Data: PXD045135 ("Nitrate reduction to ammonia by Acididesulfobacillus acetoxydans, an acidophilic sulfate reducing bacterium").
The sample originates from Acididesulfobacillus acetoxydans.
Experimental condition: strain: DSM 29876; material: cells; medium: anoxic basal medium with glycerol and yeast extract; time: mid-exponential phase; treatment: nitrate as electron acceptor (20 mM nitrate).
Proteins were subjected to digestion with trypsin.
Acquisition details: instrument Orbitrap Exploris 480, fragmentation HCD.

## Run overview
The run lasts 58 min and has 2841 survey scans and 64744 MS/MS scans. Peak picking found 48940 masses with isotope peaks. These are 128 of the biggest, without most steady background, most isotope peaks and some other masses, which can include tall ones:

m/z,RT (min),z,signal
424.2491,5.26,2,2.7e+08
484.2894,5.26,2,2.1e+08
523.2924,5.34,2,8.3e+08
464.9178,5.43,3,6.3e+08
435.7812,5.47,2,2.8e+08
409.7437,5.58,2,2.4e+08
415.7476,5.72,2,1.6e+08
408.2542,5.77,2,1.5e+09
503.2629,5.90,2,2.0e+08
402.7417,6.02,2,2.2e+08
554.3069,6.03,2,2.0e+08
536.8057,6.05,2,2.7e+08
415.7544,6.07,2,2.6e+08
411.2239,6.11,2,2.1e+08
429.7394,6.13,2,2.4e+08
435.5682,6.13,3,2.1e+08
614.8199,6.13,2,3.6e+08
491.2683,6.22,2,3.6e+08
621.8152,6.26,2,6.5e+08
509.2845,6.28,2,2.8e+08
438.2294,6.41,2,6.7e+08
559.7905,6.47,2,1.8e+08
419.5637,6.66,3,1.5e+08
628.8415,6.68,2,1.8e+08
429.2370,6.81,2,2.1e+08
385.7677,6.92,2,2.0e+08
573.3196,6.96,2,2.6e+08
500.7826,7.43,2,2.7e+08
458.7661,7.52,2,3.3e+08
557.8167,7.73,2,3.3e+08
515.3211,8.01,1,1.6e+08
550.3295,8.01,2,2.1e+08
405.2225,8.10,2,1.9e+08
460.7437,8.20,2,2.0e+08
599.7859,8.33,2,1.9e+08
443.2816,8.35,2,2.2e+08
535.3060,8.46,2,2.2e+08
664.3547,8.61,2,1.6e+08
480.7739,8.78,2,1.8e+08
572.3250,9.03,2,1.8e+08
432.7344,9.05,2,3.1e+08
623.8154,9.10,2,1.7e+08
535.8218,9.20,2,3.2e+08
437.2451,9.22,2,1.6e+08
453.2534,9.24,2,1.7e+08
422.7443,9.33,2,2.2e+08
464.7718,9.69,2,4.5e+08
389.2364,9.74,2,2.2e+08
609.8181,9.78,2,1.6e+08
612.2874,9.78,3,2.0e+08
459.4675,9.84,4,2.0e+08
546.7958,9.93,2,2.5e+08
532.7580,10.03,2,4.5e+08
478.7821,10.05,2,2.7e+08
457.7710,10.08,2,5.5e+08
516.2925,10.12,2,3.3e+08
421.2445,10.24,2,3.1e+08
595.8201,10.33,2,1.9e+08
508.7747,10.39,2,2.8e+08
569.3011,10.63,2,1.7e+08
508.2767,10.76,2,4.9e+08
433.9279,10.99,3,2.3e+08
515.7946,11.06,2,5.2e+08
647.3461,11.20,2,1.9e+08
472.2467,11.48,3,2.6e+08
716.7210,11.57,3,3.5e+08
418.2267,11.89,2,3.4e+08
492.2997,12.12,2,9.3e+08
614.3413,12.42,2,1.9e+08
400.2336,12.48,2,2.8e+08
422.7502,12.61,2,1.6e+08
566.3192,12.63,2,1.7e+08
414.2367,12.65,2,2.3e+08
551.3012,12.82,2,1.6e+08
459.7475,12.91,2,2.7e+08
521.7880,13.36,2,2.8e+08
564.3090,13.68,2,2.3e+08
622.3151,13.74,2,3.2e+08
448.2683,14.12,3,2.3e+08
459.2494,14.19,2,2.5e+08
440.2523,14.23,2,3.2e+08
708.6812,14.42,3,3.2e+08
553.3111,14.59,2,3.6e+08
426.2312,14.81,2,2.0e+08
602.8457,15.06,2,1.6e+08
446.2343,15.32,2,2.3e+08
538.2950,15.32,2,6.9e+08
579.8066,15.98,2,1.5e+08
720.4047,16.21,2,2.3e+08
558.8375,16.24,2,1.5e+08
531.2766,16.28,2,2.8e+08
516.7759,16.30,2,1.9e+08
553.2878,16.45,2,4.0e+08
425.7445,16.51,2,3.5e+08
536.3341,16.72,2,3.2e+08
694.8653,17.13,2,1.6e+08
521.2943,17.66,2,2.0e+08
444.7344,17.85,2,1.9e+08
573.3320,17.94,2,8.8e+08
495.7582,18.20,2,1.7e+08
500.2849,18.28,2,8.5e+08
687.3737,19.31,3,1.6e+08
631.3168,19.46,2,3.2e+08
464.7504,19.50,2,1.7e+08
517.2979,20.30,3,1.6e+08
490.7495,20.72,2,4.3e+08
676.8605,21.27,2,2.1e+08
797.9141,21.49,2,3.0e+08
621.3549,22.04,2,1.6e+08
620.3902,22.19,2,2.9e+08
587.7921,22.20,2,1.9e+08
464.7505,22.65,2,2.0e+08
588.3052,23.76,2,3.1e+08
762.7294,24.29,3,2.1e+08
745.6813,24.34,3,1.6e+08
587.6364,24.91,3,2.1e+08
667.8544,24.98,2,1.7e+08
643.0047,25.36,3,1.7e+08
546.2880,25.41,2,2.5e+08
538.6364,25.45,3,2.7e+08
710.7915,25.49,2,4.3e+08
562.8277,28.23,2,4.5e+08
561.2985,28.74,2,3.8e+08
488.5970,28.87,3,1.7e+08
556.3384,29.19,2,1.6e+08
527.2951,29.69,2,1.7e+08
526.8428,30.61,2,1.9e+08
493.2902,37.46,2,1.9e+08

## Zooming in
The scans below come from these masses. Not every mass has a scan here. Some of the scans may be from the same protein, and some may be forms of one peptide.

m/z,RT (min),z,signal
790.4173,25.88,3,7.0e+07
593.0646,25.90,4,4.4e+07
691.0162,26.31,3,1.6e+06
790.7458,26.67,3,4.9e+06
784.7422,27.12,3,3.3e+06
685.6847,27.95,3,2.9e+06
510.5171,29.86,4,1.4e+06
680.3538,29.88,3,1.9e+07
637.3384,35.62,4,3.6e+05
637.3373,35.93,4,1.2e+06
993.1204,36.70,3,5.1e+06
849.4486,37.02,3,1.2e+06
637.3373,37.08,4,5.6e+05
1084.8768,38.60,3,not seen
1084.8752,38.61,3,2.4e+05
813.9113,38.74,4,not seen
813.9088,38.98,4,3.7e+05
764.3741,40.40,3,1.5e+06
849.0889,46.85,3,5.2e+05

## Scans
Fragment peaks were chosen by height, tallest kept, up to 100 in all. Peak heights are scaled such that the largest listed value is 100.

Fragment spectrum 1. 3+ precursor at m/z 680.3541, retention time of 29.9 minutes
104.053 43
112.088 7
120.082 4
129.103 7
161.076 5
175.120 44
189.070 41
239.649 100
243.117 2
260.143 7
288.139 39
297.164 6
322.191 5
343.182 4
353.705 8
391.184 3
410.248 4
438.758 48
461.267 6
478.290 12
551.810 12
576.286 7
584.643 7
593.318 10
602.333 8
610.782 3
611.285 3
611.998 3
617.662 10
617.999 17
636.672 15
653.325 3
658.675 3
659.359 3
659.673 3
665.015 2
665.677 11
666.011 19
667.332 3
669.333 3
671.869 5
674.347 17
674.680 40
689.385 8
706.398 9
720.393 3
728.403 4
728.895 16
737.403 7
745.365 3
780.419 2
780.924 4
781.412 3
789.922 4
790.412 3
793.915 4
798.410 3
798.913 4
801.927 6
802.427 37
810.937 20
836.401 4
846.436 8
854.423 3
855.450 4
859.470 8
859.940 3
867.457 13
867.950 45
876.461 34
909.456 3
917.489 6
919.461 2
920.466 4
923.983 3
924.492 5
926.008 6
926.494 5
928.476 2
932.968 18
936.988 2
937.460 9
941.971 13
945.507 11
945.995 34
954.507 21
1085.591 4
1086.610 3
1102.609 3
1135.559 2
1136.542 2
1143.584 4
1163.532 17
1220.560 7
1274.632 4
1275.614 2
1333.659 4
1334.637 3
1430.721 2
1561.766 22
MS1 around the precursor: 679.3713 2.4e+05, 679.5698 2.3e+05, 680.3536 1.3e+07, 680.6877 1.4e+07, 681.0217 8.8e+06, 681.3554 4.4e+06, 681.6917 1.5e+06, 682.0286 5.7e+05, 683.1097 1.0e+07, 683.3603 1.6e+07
Best hit: MGVMFNRTPEGLLDFRR, 0.99
From: succinate dehydrogenase (DEACI_2530, A0A8S0X5Q6)
Assignments:
104.05,immonium M
112.09,immonium R-NH3
120.08,immonium F
161.08,a2
175.12,y1
189.07,b2
239.65,y3^2+
260.14,a3
288.14,b3
297.16,y4^2+
353.71,y5^2+
410.25,y6^2+
438.76,y7^2+
461.27,y3-NH3
478.29,y3
551.81,y9^2+
576.29,y4-NH3
584.64,y14^3+
593.32,y4
602.33,y10^2+
610.78,b11^2+
611.29,b11^2+ iso1
617.66,y15^3+
618.00,y15^3+ iso1
636.67,y16^3+
667.33,b12^2+
671.87,y11-NH3^2+
674.35,parent-H2O^3+
674.68,parent-NH3^3+
689.39,y5-NH3
706.40,y5
728.40,y12-H2O^2+
728.90,y12-NH3^2+
737.40,y12^2+
801.93,y13-H2O^2+
802.43,y13-NH3^2+
810.94,y13^2+
836.40,b7
867.46,y14-H2O^2+
867.95,y14-NH3^2+
876.46,y14^2+
917.49,y15-NH3^2+
932.97,b16^2+
945.51,y16-H2O^2+
946.00,y16-NH3^2+
954.51,y16^2+
1085.59,y9-NH3
1102.61,y9
1163.53,b10
1220.56,b11
1333.66,b12
1561.77,b14

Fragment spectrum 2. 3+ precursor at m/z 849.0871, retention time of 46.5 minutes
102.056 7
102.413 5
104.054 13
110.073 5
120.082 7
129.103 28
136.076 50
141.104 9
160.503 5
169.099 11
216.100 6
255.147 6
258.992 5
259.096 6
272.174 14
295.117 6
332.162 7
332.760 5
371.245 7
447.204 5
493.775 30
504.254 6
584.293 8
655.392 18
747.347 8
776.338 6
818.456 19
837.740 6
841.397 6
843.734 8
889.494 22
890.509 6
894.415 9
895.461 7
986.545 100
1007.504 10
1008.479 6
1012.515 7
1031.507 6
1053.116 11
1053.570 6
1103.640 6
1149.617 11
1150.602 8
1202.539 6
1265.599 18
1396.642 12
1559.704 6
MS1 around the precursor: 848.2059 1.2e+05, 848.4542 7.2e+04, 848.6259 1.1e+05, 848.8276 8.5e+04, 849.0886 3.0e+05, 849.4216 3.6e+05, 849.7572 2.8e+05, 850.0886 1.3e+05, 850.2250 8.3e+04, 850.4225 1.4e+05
Best hit: DGKPWYFLEEMYPAYGNLVPR, 0.99
From: succinate dehydrogenase (DEACI_2530, A0A8S0X5Q6)
Assignments:
102.06,immonium E
104.05,immonium M
120.08,immonium F
136.08,immonium Y
141.10,int(PA-CO)
169.10,int(PA)
255.15,y2-NH3
259.10,int(EE)
272.17,y2
332.16,int(YPA)
371.25,y3
447.20,int(PWY)
493.78,y9^2+
504.25,b8^2+
584.29,b5
655.39,y6
747.35,b6
818.46,y7
889.49,y8
894.42,b7
986.55,y9
1007.50,b8
1149.62,y10
1265.60,b10
1396.64,b11
1559.70,b12

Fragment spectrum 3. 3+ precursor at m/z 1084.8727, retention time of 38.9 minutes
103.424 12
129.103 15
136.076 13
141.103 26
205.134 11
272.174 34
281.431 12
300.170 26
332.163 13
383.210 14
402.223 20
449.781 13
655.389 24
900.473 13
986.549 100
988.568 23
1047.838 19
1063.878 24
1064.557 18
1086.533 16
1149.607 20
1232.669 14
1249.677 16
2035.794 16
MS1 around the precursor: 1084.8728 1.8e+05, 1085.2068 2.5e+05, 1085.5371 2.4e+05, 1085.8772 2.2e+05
Relative to scan 2, the neutral mass is about 707.36 Da heavier. Shared peaks include that scan's y2, y6, y9 and y10.
Best hit: IWTYKDGKPWYFLEEM[Oxidation]YPAYGNLVPR, 0.60
From: succinate dehydrogenase (DEACI_2530, A0A8S0X5Q6), if the peptide is right
Assignments:
136.08,immonium Y
272.17,y2
300.17,b2
332.16,int(YPA)
383.21,b3-H2O
655.39,y6
986.55,y9
1149.61,y10

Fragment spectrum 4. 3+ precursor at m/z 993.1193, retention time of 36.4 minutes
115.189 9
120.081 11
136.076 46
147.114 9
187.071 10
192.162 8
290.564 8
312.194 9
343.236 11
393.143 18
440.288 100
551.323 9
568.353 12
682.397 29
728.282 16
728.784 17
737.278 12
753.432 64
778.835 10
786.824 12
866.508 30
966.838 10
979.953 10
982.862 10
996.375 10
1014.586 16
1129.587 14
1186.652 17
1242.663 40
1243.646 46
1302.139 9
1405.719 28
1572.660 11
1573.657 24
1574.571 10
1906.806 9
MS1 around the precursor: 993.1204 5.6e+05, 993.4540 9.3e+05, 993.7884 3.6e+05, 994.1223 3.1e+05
Best hit: GEGDSPWEHFDDTVYGGDFLANQPPVK, 0.90
From: succinate dehydrogenase (DEACI_2530, A0A8S0X5Q6)
Assignments:
120.08,immonium F
136.08,immonium Y
147.11,y1
187.07,b2
343.24,y3
393.14,int(YGGD)
440.29,y4
551.32,y5-NH3
568.35,y5
682.40,y6
728.28,b13-H2O^2+
728.78,b13-H2O^2+ iso1
737.28,b13^2+
753.43,y7
786.82,b14^2+
866.51,y8
1242.66,y12
1405.72,y13
1572.66,b14

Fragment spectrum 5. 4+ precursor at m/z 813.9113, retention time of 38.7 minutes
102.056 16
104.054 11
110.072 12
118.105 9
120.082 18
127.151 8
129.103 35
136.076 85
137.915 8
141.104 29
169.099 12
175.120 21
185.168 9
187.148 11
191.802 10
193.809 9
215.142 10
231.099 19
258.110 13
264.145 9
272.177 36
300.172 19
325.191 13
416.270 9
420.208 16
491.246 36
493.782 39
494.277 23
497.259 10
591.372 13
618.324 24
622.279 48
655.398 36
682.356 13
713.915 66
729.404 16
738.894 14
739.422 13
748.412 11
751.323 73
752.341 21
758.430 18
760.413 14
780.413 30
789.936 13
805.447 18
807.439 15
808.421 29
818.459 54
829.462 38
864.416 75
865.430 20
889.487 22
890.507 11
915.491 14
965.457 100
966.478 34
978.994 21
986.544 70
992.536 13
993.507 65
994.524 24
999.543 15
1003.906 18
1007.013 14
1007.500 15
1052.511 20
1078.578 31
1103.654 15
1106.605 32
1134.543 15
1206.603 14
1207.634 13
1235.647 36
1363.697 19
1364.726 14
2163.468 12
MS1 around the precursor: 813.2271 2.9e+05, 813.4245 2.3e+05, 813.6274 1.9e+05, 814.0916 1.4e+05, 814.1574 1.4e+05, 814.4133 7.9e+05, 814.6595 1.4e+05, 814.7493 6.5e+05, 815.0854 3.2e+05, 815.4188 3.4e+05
Compared with scan 2, this peptide measures about 707.38 Da heavier. Recurring here: that scan's y2, y6, y7, y8, y9 and y9^2+.
Best hit: IWTYKDGKPWYFLEEM[Oxidation]YPAYGNLVPR, 0.90
From: succinate dehydrogenase (DEACI_2530, A0A8S0X5Q6)
Assignments:
102.06,immonium E
104.05,immonium M
120.08,immonium F
136.08,immonium Y
175.12,y1
272.18,y2
300.17,b2
493.78,y9^2+
655.40,y6
818.46,y7
864.42,b7
889.49,y8
978.99,b15^2+
986.54,y9
992.54,b8
1052.51,b16^2+

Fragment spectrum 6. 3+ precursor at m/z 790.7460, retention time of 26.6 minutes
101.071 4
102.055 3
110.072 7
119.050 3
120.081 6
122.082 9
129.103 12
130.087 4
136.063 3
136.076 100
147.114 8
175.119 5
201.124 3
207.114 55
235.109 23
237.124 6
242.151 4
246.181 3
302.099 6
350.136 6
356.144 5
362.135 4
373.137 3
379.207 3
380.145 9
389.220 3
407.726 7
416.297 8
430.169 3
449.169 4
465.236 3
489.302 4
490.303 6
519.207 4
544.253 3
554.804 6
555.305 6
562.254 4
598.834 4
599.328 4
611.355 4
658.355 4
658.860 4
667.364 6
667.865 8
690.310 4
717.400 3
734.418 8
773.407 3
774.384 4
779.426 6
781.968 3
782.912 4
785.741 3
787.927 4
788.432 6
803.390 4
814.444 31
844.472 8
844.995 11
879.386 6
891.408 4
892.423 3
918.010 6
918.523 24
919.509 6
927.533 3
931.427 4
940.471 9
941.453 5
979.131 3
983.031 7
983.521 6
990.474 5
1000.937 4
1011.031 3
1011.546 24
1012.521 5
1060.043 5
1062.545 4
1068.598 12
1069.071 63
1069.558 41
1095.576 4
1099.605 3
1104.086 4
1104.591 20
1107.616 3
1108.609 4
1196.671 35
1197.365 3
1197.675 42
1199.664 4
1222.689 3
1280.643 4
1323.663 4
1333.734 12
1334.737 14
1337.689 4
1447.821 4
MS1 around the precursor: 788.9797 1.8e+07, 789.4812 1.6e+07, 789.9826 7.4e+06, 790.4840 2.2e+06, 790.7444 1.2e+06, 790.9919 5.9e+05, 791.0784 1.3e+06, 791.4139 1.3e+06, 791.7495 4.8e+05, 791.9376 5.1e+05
Best hit: YAN[Deamidated]GEFIQIHPTAIPGEDKLR, 0.90
From: succinate dehydrogenase (DEACI_2530, A0A8S0X5Q6)
Assignments:
101.07,immonium Q
102.06,immonium E
110.07,immonium H
120.08,immonium F
136.08,immonium Y
175.12,y1
207.11,a2
235.11,b2
302.10,int(N[Deamidated]GE)
350.14,b3
373.14,int(AN[Deamidated]GE)
379.21,int(QIH)
389.22,int(FIQ)
407.73,y7^2+
416.30,y3
449.17,int(N[Deamidated]GEF)
598.83,y11^2+
658.36,y12-H2O^2+
658.86,y12-NH3^2+
667.36,y12^2+
667.87,y12^2+ iso1
717.40,y6
779.43,y14-NH3^2+
787.93,y14^2+
788.43,y14^2+ iso1
814.44,y7
844.47,y15^2+
918.01,y16^2+
927.53,y8
1011.03,y18^2+
1060.04,y19-NH3^2+
1095.58,y20-NH3^2+
1099.61,y10
1104.09,y20^2+
1196.67,y11
1197.68,y11 iso1
1333.73,y12
1334.74,y12 iso1

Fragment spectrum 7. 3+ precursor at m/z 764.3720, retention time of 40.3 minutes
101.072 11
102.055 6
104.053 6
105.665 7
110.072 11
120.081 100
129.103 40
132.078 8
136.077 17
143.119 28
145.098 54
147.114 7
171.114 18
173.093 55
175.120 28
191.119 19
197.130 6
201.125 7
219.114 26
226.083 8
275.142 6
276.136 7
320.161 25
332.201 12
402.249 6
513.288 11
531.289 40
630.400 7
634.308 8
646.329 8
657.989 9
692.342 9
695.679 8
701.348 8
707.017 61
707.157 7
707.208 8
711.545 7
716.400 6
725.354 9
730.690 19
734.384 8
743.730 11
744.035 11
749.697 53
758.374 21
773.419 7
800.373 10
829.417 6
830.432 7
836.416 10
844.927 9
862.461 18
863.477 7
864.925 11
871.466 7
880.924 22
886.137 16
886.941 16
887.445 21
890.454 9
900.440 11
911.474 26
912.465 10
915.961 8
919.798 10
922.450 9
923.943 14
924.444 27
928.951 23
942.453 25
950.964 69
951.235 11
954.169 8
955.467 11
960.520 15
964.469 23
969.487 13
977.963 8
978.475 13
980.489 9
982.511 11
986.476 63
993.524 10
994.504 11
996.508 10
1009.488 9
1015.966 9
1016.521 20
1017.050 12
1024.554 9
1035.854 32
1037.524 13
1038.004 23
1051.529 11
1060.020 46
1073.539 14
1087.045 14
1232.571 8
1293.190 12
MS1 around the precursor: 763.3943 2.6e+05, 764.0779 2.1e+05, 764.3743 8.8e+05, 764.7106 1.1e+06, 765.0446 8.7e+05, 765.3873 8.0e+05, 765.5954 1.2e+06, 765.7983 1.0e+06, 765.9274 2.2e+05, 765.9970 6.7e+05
Best hit: TAFAGATTGQQLLYALDEQVR plus a calcium ion in place of two protons (+37.947 Da), site not determined, 0.35
From: succinate dehydrogenase (DEACI_2530, A0A8S0X5Q6), if the peptide is right
Assignments:
101.07,immonium Q
102.06,immonium E
120.08,immonium F
136.08,immonium Y
145.10,a2
173.09,b2
175.12,y1
276.14,int(FAG)
320.16,b3
402.25,y3
513.29,y4-H2O
531.29,y4
657.99,y18^3+
707.02,y19^3+
730.69,y20^3+
758.37,parent-H2O^3+
836.42,y14^2+
886.94,y15^2+
887.45,y15^2+ iso1
922.45,y16^2+
942.45,y17-NH3^2+
950.96,y17^2+
977.96,y18-NH3^2+
986.48,y18^2+
1060.02,y19^2+

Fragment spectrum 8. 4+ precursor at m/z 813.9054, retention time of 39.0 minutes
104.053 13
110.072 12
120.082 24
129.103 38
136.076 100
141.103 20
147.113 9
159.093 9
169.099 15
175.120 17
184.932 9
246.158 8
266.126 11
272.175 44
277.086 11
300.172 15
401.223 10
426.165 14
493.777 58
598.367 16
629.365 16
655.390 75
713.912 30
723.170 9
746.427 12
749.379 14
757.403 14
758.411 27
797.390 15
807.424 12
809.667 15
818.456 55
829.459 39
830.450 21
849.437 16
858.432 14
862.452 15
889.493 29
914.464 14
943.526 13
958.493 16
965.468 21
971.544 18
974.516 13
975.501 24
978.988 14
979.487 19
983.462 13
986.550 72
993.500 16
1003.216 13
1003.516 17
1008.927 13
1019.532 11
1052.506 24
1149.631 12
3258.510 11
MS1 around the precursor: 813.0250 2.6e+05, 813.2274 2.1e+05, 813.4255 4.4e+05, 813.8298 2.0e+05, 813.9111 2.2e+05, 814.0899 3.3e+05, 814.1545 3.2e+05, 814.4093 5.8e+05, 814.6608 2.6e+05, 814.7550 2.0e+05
Same precursor as scan 5 and at about the same time. Shared peaks include scan 5's b16^2+, y1, y2, y6, y7, y8, y9 and y9^2+.
Best hit: IWTYKDGKPWYFLEEM[Oxidation]YPAYGNLVPR, 0.90
From: succinate dehydrogenase (DEACI_2530, A0A8S0X5Q6)
Assignments:
104.05,immonium M
120.08,immonium F
136.08,immonium Y
141.10,int(PA-CO)
159.09,immonium W
169.10,int(PA)
175.12,y1
272.18,y2
277.09,int(EM[Oxidation])
300.17,b2
401.22,b3
493.78,y9^2+
598.37,y5
655.39,y6
818.46,y7
889.49,y8
914.46,b14^2+
974.52,b8-H2O
975.50,b8-NH3
978.99,b15^2+
979.49,b15^2+ iso1
986.55,y9
1052.51,b16^2+

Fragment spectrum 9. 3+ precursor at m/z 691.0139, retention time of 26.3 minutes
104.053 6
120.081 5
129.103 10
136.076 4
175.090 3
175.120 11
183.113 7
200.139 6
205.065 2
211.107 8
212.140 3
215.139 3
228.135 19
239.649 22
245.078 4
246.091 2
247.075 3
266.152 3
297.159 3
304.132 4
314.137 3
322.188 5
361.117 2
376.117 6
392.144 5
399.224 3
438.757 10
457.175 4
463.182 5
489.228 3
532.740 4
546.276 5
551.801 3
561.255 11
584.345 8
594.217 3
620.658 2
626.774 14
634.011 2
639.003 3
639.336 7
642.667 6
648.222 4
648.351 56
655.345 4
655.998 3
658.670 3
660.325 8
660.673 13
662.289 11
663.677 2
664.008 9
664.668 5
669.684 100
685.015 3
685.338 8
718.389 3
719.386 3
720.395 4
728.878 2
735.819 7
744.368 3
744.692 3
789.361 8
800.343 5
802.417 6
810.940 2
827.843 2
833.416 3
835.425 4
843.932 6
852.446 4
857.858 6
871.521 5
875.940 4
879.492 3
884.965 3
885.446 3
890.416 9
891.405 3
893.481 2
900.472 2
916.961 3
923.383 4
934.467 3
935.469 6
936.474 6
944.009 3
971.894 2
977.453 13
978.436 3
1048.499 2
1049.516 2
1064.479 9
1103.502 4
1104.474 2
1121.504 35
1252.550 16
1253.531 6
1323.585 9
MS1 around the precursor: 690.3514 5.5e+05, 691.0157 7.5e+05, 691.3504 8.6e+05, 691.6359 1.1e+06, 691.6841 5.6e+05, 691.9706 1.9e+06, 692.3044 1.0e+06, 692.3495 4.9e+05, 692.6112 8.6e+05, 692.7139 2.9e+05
Compared with scan 1, the neutral mass is about 31.98 Da heavier. Shared peaks include scan 1's y1, y3^2+, y4^2+, y7^2+, y9^2+ and y13^2+. Moved by the same mass, divided by the ion's charge: that scan's b11 to 1252.55, b11^2+ to 626.77.
Best hit: M[Oxidation]GVM[Oxidation]FNRTPEGLLDFRR, 0.98
From: succinate dehydrogenase (DEACI_2530, A0A8S0X5Q6)
Assignments:
104.05,immonium M
120.08,immonium F
175.12,y1
205.07,b2
239.65,y3^2+
297.16,y4^2+
304.13,b3
438.76,y7^2+
551.80,y9^2+
626.77,b11^2+
669.68,parent-CH4SO^3+
685.02,parent-H2O^3+
685.34,parent-NH3^3+
728.88,y12-NH3^2+
802.42,y13-NH3^2+
810.94,y13^2+
875.94,y14-NH3^2+
1252.55,b11
Likely also present: LNMDEFAMGSSTENSHFR, 3+, precursor 691.64. Ions: b2 228.14, y2 322.19, y4 546.28, y5 660.33, y6 789.36, y7 890.42, y9 1064.48, y10 1121.50, y12 1323.59

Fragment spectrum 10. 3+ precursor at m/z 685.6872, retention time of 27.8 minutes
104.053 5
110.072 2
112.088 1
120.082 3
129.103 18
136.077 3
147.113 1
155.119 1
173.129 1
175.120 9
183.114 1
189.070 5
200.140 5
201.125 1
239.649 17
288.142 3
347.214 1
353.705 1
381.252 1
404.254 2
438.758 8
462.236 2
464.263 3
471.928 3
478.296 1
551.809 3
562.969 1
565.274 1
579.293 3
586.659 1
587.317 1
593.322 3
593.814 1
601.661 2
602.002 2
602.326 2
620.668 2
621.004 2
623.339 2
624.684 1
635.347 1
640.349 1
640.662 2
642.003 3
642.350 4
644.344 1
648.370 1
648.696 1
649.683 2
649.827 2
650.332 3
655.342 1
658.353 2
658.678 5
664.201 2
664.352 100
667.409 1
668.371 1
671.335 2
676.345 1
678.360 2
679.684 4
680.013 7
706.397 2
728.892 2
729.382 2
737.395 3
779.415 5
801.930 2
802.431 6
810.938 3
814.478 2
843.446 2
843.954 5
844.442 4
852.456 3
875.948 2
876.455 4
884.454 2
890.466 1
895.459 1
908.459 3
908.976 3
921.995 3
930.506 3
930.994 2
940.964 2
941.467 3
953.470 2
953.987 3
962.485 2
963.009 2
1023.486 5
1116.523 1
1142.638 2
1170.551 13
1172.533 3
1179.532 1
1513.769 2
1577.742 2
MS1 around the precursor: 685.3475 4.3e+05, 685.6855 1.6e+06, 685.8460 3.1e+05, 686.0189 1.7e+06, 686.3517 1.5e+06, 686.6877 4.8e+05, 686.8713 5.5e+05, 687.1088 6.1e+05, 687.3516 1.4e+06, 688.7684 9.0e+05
Relative to scan 9, the neutral mass is about 15.98 Da lighter. The peaks in common include that scan's y1, y3^2+, y7^2+, y9^2+ and y13^2+.
Best hit: MGVM[Oxidation]FNRTPEGLLDFRR, 0.99
From: succinate dehydrogenase (DEACI_2530, A0A8S0X5Q6)
Assignments:
104.05,immonium M
112.09,immonium R-NH3
120.08,immonium F
175.12,y1
189.07,b2
239.65,y3^2+
288.14,b3
353.71,y5^2+
438.76,y7^2+
478.30,y3
551.81,y9^2+
593.32,y4
593.81,y10-NH3^2+
602.33,y10^2+
642.00,y16^3+
664.35,parent-CH4SO^3+
679.68,parent-H2O^3+
680.01,parent-NH3^3+
706.40,y5
728.89,y12-NH3^2+
737.40,y12^2+
801.93,y13-H2O^2+
802.43,y13-NH3^2+
810.94,y13^2+
852.46,y14-CH4SO^2+
875.95,y14-NH3^2+
876.46,y14-NH3^2+ iso1
884.45,y14^2+
930.51,y16-CH4SO^2+
940.96,b16^2+
941.47,b16^2+ iso1
953.99,y16-NH3^2+
962.49,y16^2+
1179.53,b10
1577.74,b14
Likely also present: AKFDETVDAAFR, 2+, precursor 685.34. Ions: b2 200.14, b4 462.24, y4 464.26, y5 579.29, y6 678.36, y10 1170.55

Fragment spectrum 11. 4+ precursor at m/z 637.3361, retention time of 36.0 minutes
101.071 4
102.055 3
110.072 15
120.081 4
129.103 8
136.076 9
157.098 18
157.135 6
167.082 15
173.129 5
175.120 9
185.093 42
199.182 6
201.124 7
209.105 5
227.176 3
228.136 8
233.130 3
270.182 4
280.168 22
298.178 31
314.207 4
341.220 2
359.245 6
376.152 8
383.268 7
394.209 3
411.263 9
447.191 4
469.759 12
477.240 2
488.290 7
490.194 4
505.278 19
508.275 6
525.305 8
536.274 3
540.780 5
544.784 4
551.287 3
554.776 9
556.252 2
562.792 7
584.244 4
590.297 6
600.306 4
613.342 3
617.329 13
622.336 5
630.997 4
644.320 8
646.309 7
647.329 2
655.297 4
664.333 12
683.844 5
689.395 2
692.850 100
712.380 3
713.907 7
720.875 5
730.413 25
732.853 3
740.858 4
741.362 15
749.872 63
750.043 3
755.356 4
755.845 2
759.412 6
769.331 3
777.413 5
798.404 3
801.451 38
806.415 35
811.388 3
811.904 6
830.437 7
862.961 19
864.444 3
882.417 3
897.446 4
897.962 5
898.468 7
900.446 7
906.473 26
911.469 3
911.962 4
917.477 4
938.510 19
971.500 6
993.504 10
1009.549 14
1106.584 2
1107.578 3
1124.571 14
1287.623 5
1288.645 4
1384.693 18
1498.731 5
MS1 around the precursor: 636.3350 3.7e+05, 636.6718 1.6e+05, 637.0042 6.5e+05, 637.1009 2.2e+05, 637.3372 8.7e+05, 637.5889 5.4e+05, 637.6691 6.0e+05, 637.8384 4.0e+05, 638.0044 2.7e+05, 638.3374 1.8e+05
Best hit: HRTAFAGATTGQQLLYALDEQVR, 0.90
From: succinate dehydrogenase (DEACI_2530, A0A8S0X5Q6)
Assignments:
101.07,immonium Q
102.06,immonium E
110.07,immonium H
120.08,immonium F
136.08,immonium Y
175.12,y1
536.27,b11^2+
544.78,y9-H2O^2+
600.31,b12^2+
646.31,y5
664.33,b13^2+
720.88,b14^2+
759.41,y6
777.41,b15^2+
830.44,y7
993.50,y8
1106.58,y9
1107.58,y9 iso1

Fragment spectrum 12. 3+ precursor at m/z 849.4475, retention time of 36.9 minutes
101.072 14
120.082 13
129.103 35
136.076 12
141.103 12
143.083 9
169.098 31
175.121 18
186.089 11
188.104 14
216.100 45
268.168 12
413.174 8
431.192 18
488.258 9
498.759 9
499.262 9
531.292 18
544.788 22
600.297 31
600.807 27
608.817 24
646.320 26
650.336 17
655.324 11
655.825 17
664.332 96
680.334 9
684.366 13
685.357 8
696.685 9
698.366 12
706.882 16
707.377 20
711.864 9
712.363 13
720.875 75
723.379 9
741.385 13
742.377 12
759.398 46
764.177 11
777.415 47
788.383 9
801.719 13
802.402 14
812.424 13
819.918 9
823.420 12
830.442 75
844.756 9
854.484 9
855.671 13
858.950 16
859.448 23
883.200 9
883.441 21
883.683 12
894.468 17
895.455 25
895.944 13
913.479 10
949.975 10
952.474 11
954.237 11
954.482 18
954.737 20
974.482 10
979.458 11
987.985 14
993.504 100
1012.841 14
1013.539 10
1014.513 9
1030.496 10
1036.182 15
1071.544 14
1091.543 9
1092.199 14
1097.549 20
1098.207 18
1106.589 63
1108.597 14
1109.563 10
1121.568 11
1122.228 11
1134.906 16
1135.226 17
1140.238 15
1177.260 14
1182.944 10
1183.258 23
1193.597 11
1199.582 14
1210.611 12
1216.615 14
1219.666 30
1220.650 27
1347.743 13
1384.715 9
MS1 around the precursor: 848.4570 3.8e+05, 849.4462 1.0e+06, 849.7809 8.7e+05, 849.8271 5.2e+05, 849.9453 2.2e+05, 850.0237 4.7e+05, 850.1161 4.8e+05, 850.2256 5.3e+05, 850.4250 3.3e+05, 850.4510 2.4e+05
The same neutral mass as scan 11, at another charge. The peaks in common include that scan's b14^2+, b15^2+, y1, y5, y6, y7, y8 and y9.
Best hit: HRTAFAGATTGQQLLYALDEQVR, 0.99
From: succinate dehydrogenase (DEACI_2530, A0A8S0X5Q6)
Assignments:
101.07,immonium Q
120.08,immonium F
136.08,immonium Y
175.12,y1
186.09,int(GQ)
488.26,y8-H2O^2+
498.76,b10-H2O^2+
499.26,b10-H2O^2+ iso1
531.29,y4
544.79,y9-H2O^2+
600.30,b12^2+
646.32,y5
655.32,b13-H2O^2+
655.83,b13-NH3^2+
664.33,b13^2+
684.37,b6
711.86,b14-H2O^2+
712.36,b14-NH3^2+
720.88,b14^2+
723.38,b7-H2O
741.39,b7
742.38,y6-NH3
759.40,y6
777.42,b15^2+
812.42,b8
830.44,y7
858.95,b16^2+
859.45,y15-NH3^2+
894.47,b17^2+
895.46,b9-H2O
913.48,b9
993.50,y8
1014.51,b10
1071.54,b11
1106.59,y9
1199.58,b12
1219.67,y10
1347.74,y11

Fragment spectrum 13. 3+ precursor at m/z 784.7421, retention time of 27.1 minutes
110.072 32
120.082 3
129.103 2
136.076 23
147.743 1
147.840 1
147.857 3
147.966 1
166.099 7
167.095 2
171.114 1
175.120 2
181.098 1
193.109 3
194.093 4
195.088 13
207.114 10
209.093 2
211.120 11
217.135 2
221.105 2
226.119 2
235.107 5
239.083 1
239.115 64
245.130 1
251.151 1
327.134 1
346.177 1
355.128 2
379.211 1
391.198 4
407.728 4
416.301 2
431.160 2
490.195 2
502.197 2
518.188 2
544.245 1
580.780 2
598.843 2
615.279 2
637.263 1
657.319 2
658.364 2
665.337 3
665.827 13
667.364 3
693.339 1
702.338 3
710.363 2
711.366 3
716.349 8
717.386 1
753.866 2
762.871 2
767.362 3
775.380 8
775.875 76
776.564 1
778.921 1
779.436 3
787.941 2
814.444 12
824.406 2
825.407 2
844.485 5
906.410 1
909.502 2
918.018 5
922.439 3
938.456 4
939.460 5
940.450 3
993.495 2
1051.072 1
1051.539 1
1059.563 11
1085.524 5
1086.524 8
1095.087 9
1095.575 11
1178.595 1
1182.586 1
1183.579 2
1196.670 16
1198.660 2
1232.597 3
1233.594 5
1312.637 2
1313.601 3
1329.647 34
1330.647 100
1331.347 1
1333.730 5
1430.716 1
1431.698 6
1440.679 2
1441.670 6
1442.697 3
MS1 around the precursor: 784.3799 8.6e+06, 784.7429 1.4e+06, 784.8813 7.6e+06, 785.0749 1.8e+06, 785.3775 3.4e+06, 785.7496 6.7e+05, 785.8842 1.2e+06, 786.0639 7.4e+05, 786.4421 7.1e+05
Against scan 6, this peptide measures about 18.01 Da lighter. Recurring here: scan 6's y7^2+, y11, y11^2+, y12, y12^2+, y14^2+, y15^2+ and y16^2+. Moved by the same mass, divided by the ion's charge: scan 6's y20^2+ to 1095.09.
Best hit: YAN[Ammonia-loss]GEFIQIHPTAIPGEDKLR, 0.70
From: succinate dehydrogenase (DEACI_2530, A0A8S0X5Q6), if the peptide is right
Assignments:
110.07,immonium H
120.08,immonium F
136.08,immonium Y
175.12,y1
207.11,a2
235.11,b2
355.13,int(AN[Ammonia-loss]GE)
379.21,int(QIH)
407.73,y7^2+
416.30,y3
431.16,int(N[Ammonia-loss]GEF)
490.20,a5
518.19,b5
598.84,y11^2+
658.36,y12-H2O^2+
667.36,y12^2+
717.39,y6
778.92,y14-H2O^2+
779.44,y14-NH3^2+
787.94,y14^2+
814.44,y7
844.49,y15^2+
906.41,b8
909.50,y16-NH3^2+
918.02,y16^2+
1059.56,y19^2+
1095.09,y20^2+
1196.67,y11
1333.73,y12

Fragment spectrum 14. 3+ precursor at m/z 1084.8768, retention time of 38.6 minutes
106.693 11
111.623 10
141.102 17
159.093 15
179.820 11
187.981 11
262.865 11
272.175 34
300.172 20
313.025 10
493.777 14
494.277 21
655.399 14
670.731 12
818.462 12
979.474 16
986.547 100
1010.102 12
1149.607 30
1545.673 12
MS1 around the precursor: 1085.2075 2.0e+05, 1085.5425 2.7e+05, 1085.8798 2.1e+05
Same neutral mass as scan 5, at another charge and at about the same time. Recurring here: scan 5's b2, y2, y6, y7, y9 and y9^2+.
Best hit: IWTYKDGKPWYFLEEM[Oxidation]YPAYGNLVPR, 0.60
From: succinate dehydrogenase (DEACI_2530, A0A8S0X5Q6), if the peptide is right
Assignments:
159.09,immonium W
272.18,y2
300.17,b2
493.78,y9^2+
655.40,y6
818.46,y7
986.55,y9
1149.61,y10

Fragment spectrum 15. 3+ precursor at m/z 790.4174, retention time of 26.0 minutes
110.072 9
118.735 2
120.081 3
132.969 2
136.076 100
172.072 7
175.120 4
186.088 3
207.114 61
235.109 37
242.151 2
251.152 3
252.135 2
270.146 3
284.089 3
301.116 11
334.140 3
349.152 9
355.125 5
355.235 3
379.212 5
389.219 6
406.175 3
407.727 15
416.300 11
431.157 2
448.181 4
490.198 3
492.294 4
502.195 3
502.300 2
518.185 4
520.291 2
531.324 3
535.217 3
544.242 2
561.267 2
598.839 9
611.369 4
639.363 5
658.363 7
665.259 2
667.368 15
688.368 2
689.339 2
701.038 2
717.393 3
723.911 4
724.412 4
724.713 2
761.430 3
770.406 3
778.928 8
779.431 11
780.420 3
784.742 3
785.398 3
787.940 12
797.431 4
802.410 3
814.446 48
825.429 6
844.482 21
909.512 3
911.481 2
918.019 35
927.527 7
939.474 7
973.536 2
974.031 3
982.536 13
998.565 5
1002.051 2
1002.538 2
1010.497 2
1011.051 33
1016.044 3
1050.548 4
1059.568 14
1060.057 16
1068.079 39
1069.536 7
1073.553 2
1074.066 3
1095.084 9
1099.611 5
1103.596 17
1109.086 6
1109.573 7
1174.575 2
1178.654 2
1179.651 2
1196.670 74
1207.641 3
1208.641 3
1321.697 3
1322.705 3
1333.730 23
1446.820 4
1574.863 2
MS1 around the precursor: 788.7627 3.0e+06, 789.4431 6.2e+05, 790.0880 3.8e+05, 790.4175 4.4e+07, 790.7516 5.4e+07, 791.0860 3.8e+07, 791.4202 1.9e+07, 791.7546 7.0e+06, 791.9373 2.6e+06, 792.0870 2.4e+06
Compared with scan 6, the neutral mass is about 0.99 Da lighter. The peaks in common include that scan's y11, y11^2+, y12, y12^2+, y14^2+, y15^2+, y16^2+ and y18^2+. Shifted by that mass, divided by the ion's charge: that scan's b3 to 349.15, y20^2+ to 1103.60.
Best hit: YANGEFIQIHPTAIPGEDKLR, 0.99
From: succinate dehydrogenase (DEACI_2530, A0A8S0X5Q6)
Assignments:
110.07,immonium H
120.08,immonium F
136.08,immonium Y
172.07,int(NG)
175.12,y1
186.09,int(AN)
207.11,a2
235.11,b2
242.15,int(IQ)
251.15,int(IH)
252.14,int(PTA-H2O)
270.15,int(PTA)
301.12,int(NGE)
334.14,int(GEF)
349.15,b3
355.24,int(IQI)
379.21,int(QIH)
389.22,int(FIQ)
406.18,b4
407.73,y7^2+
416.30,y3
492.29,int(IQIH)
518.19,b5-NH3
531.32,y4
535.22,b5
598.84,y11^2+
658.36,y12-H2O^2+
665.26,b6-NH3
667.37,y12^2+
717.39,y6
723.91,y13^2+
724.41,y13^2+ iso1
778.93,y14-H2O^2+
779.43,y14-NH3^2+
784.74,parent-NH3^3+
787.94,y14^2+
814.45,y7
844.48,y15^2+
909.51,y8-H2O
918.02,y16^2+
927.53,y8
973.54,y17-H2O^2+
974.03,y17-NH3^2+
982.54,y17^2+
998.57,y9
1002.05,y18-H2O^2+
1002.54,y18-NH3^2+
1011.05,y18^2+
1059.57,y19-NH3^2+
1068.08,y19^2+
1095.08,y20-NH3^2+
1099.61,y10
1103.60,y20^2+
1178.65,y11-H2O
1179.65,y11-NH3
1196.67,y11
1333.73,y12
1446.82,y13
1574.86,y14

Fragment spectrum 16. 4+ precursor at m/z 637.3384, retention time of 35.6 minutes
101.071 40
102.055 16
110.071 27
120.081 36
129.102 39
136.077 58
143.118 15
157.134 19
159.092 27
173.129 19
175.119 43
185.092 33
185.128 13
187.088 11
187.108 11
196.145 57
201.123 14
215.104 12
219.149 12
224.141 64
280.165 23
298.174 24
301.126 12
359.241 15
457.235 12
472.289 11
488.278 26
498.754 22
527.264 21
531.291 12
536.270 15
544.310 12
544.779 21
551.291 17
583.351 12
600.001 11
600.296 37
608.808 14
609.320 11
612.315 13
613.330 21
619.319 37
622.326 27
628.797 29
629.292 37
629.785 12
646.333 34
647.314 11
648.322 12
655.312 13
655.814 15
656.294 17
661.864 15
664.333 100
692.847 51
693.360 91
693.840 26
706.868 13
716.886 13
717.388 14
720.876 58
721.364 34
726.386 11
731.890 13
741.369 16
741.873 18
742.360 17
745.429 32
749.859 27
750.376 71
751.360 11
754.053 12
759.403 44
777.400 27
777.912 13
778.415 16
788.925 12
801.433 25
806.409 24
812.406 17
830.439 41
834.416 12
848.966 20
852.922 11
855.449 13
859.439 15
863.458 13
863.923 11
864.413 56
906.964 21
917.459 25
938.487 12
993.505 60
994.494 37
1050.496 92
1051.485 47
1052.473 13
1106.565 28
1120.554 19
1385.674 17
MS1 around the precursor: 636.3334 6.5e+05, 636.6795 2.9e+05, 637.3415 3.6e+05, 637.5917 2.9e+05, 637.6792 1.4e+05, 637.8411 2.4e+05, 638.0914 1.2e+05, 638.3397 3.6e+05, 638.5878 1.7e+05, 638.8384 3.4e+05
Same neutral mass as scan 12, in a different charge state. The peaks in common include that scan's b14^2+, b15^2+, y1, y4, y6, y7, y8 and y9.
Best hit: HRTAFAGATTGQQLLYALDEQVR, 0.99
From: succinate dehydrogenase (DEACI_2530, A0A8S0X5Q6)
Assignments:
101.07,immonium Q
102.06,immonium E
110.07,immonium H
120.08,immonium F
136.08,immonium Y
175.12,y1
457.24,b9^2+
498.75,b10-H2O^2+
527.26,b11-H2O^2+
531.29,y4
536.27,b11^2+
600.30,b12^2+
613.33,b5
629.29,y5-NH3
655.31,b13-H2O^2+
655.81,b13-NH3^2+
664.33,b13^2+
720.88,b14^2+
741.37,b7
742.36,y6-NH3
759.40,y6
777.40,b15^2+
812.41,b8
830.44,y7
859.44,y15-NH3^2+
993.51,y8
1106.57,y9

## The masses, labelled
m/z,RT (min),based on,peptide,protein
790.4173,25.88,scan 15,YANGEFIQIHPTAIPGEDKLR,succinate dehydrogenase (A0A8S0X5Q6)
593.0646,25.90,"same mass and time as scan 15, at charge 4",YANGEFIQIHPTAIPGEDKLR,succinate dehydrogenase (A0A8S0X5Q6)
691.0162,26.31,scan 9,M[Oxidation]GVM[Oxidation]FNRTPEGLLDFRR,succinate dehydrogenase (A0A8S0X5Q6)
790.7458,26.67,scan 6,YAN[Deamidated]GEFIQIHPTAIPGEDKLR,succinate dehydrogenase (A0A8S0X5Q6)
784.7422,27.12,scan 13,YAN[Ammonia-loss]GEFIQIHPTAIPGEDKLR (uncertain),"succinate dehydrogenase (A0A8S0X5Q6), if the peptide is right"
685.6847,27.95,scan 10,MGVM[Oxidation]FNRTPEGLLDFRR,succinate dehydrogenase (A0A8S0X5Q6)
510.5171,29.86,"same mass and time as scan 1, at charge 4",MGVMFNRTPEGLLDFRR,succinate dehydrogenase (A0A8S0X5Q6)
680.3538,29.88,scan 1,MGVMFNRTPEGLLDFRR,succinate dehydrogenase (A0A8S0X5Q6)
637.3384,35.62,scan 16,HRTAFAGATTGQQLLYALDEQVR,succinate dehydrogenase (A0A8S0X5Q6)
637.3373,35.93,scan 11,HRTAFAGATTGQQLLYALDEQVR,succinate dehydrogenase (A0A8S0X5Q6)
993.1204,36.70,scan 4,GEGDSPWEHFDDTVYGGDFLANQPPVK,succinate dehydrogenase (A0A8S0X5Q6)
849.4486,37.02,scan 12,HRTAFAGATTGQQLLYALDEQVR,succinate dehydrogenase (A0A8S0X5Q6)
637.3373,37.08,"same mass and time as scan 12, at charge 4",HRTAFAGATTGQQLLYALDEQVR,succinate dehydrogenase (A0A8S0X5Q6)
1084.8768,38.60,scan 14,IWTYKDGKPWYFLEEM[Oxidation]YPAYGNLVPR (uncertain),"succinate dehydrogenase (A0A8S0X5Q6), if the peptide is right"
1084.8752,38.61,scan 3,IWTYKDGKPWYFLEEM[Oxidation]YPAYGNLVPR (uncertain),"succinate dehydrogenase (A0A8S0X5Q6), if the peptide is right"
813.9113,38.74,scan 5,IWTYKDGKPWYFLEEM[Oxidation]YPAYGNLVPR,succinate dehydrogenase (A0A8S0X5Q6)
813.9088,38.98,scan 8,IWTYKDGKPWYFLEEM[Oxidation]YPAYGNLVPR,succinate dehydrogenase (A0A8S0X5Q6)
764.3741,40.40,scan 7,"TAFAGATTGQQLLYALDEQVR and a calcium ion in place of two protons (+37.947 Da), position not fixed by the fragments (only a guess)","succinate dehydrogenase (A0A8S0X5Q6), if the peptide is right"
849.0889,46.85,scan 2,DGKPWYFLEEMYPAYGNLVPR,succinate dehydrogenase (A0A8S0X5Q6)

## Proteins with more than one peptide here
- Scans 1, 2, 4, 5, 6, 8, 9, 10, 11, 12, 15 and 16: 6 peptides of succinate dehydrogenase (DEACI_2530, A0A8S0X5Q6). These scans cover residues 55-81, 97-113, 120-142, 224-244 and 257-282 of its 577 residues. Scans 3, 7, 13 and 14 may belong here too.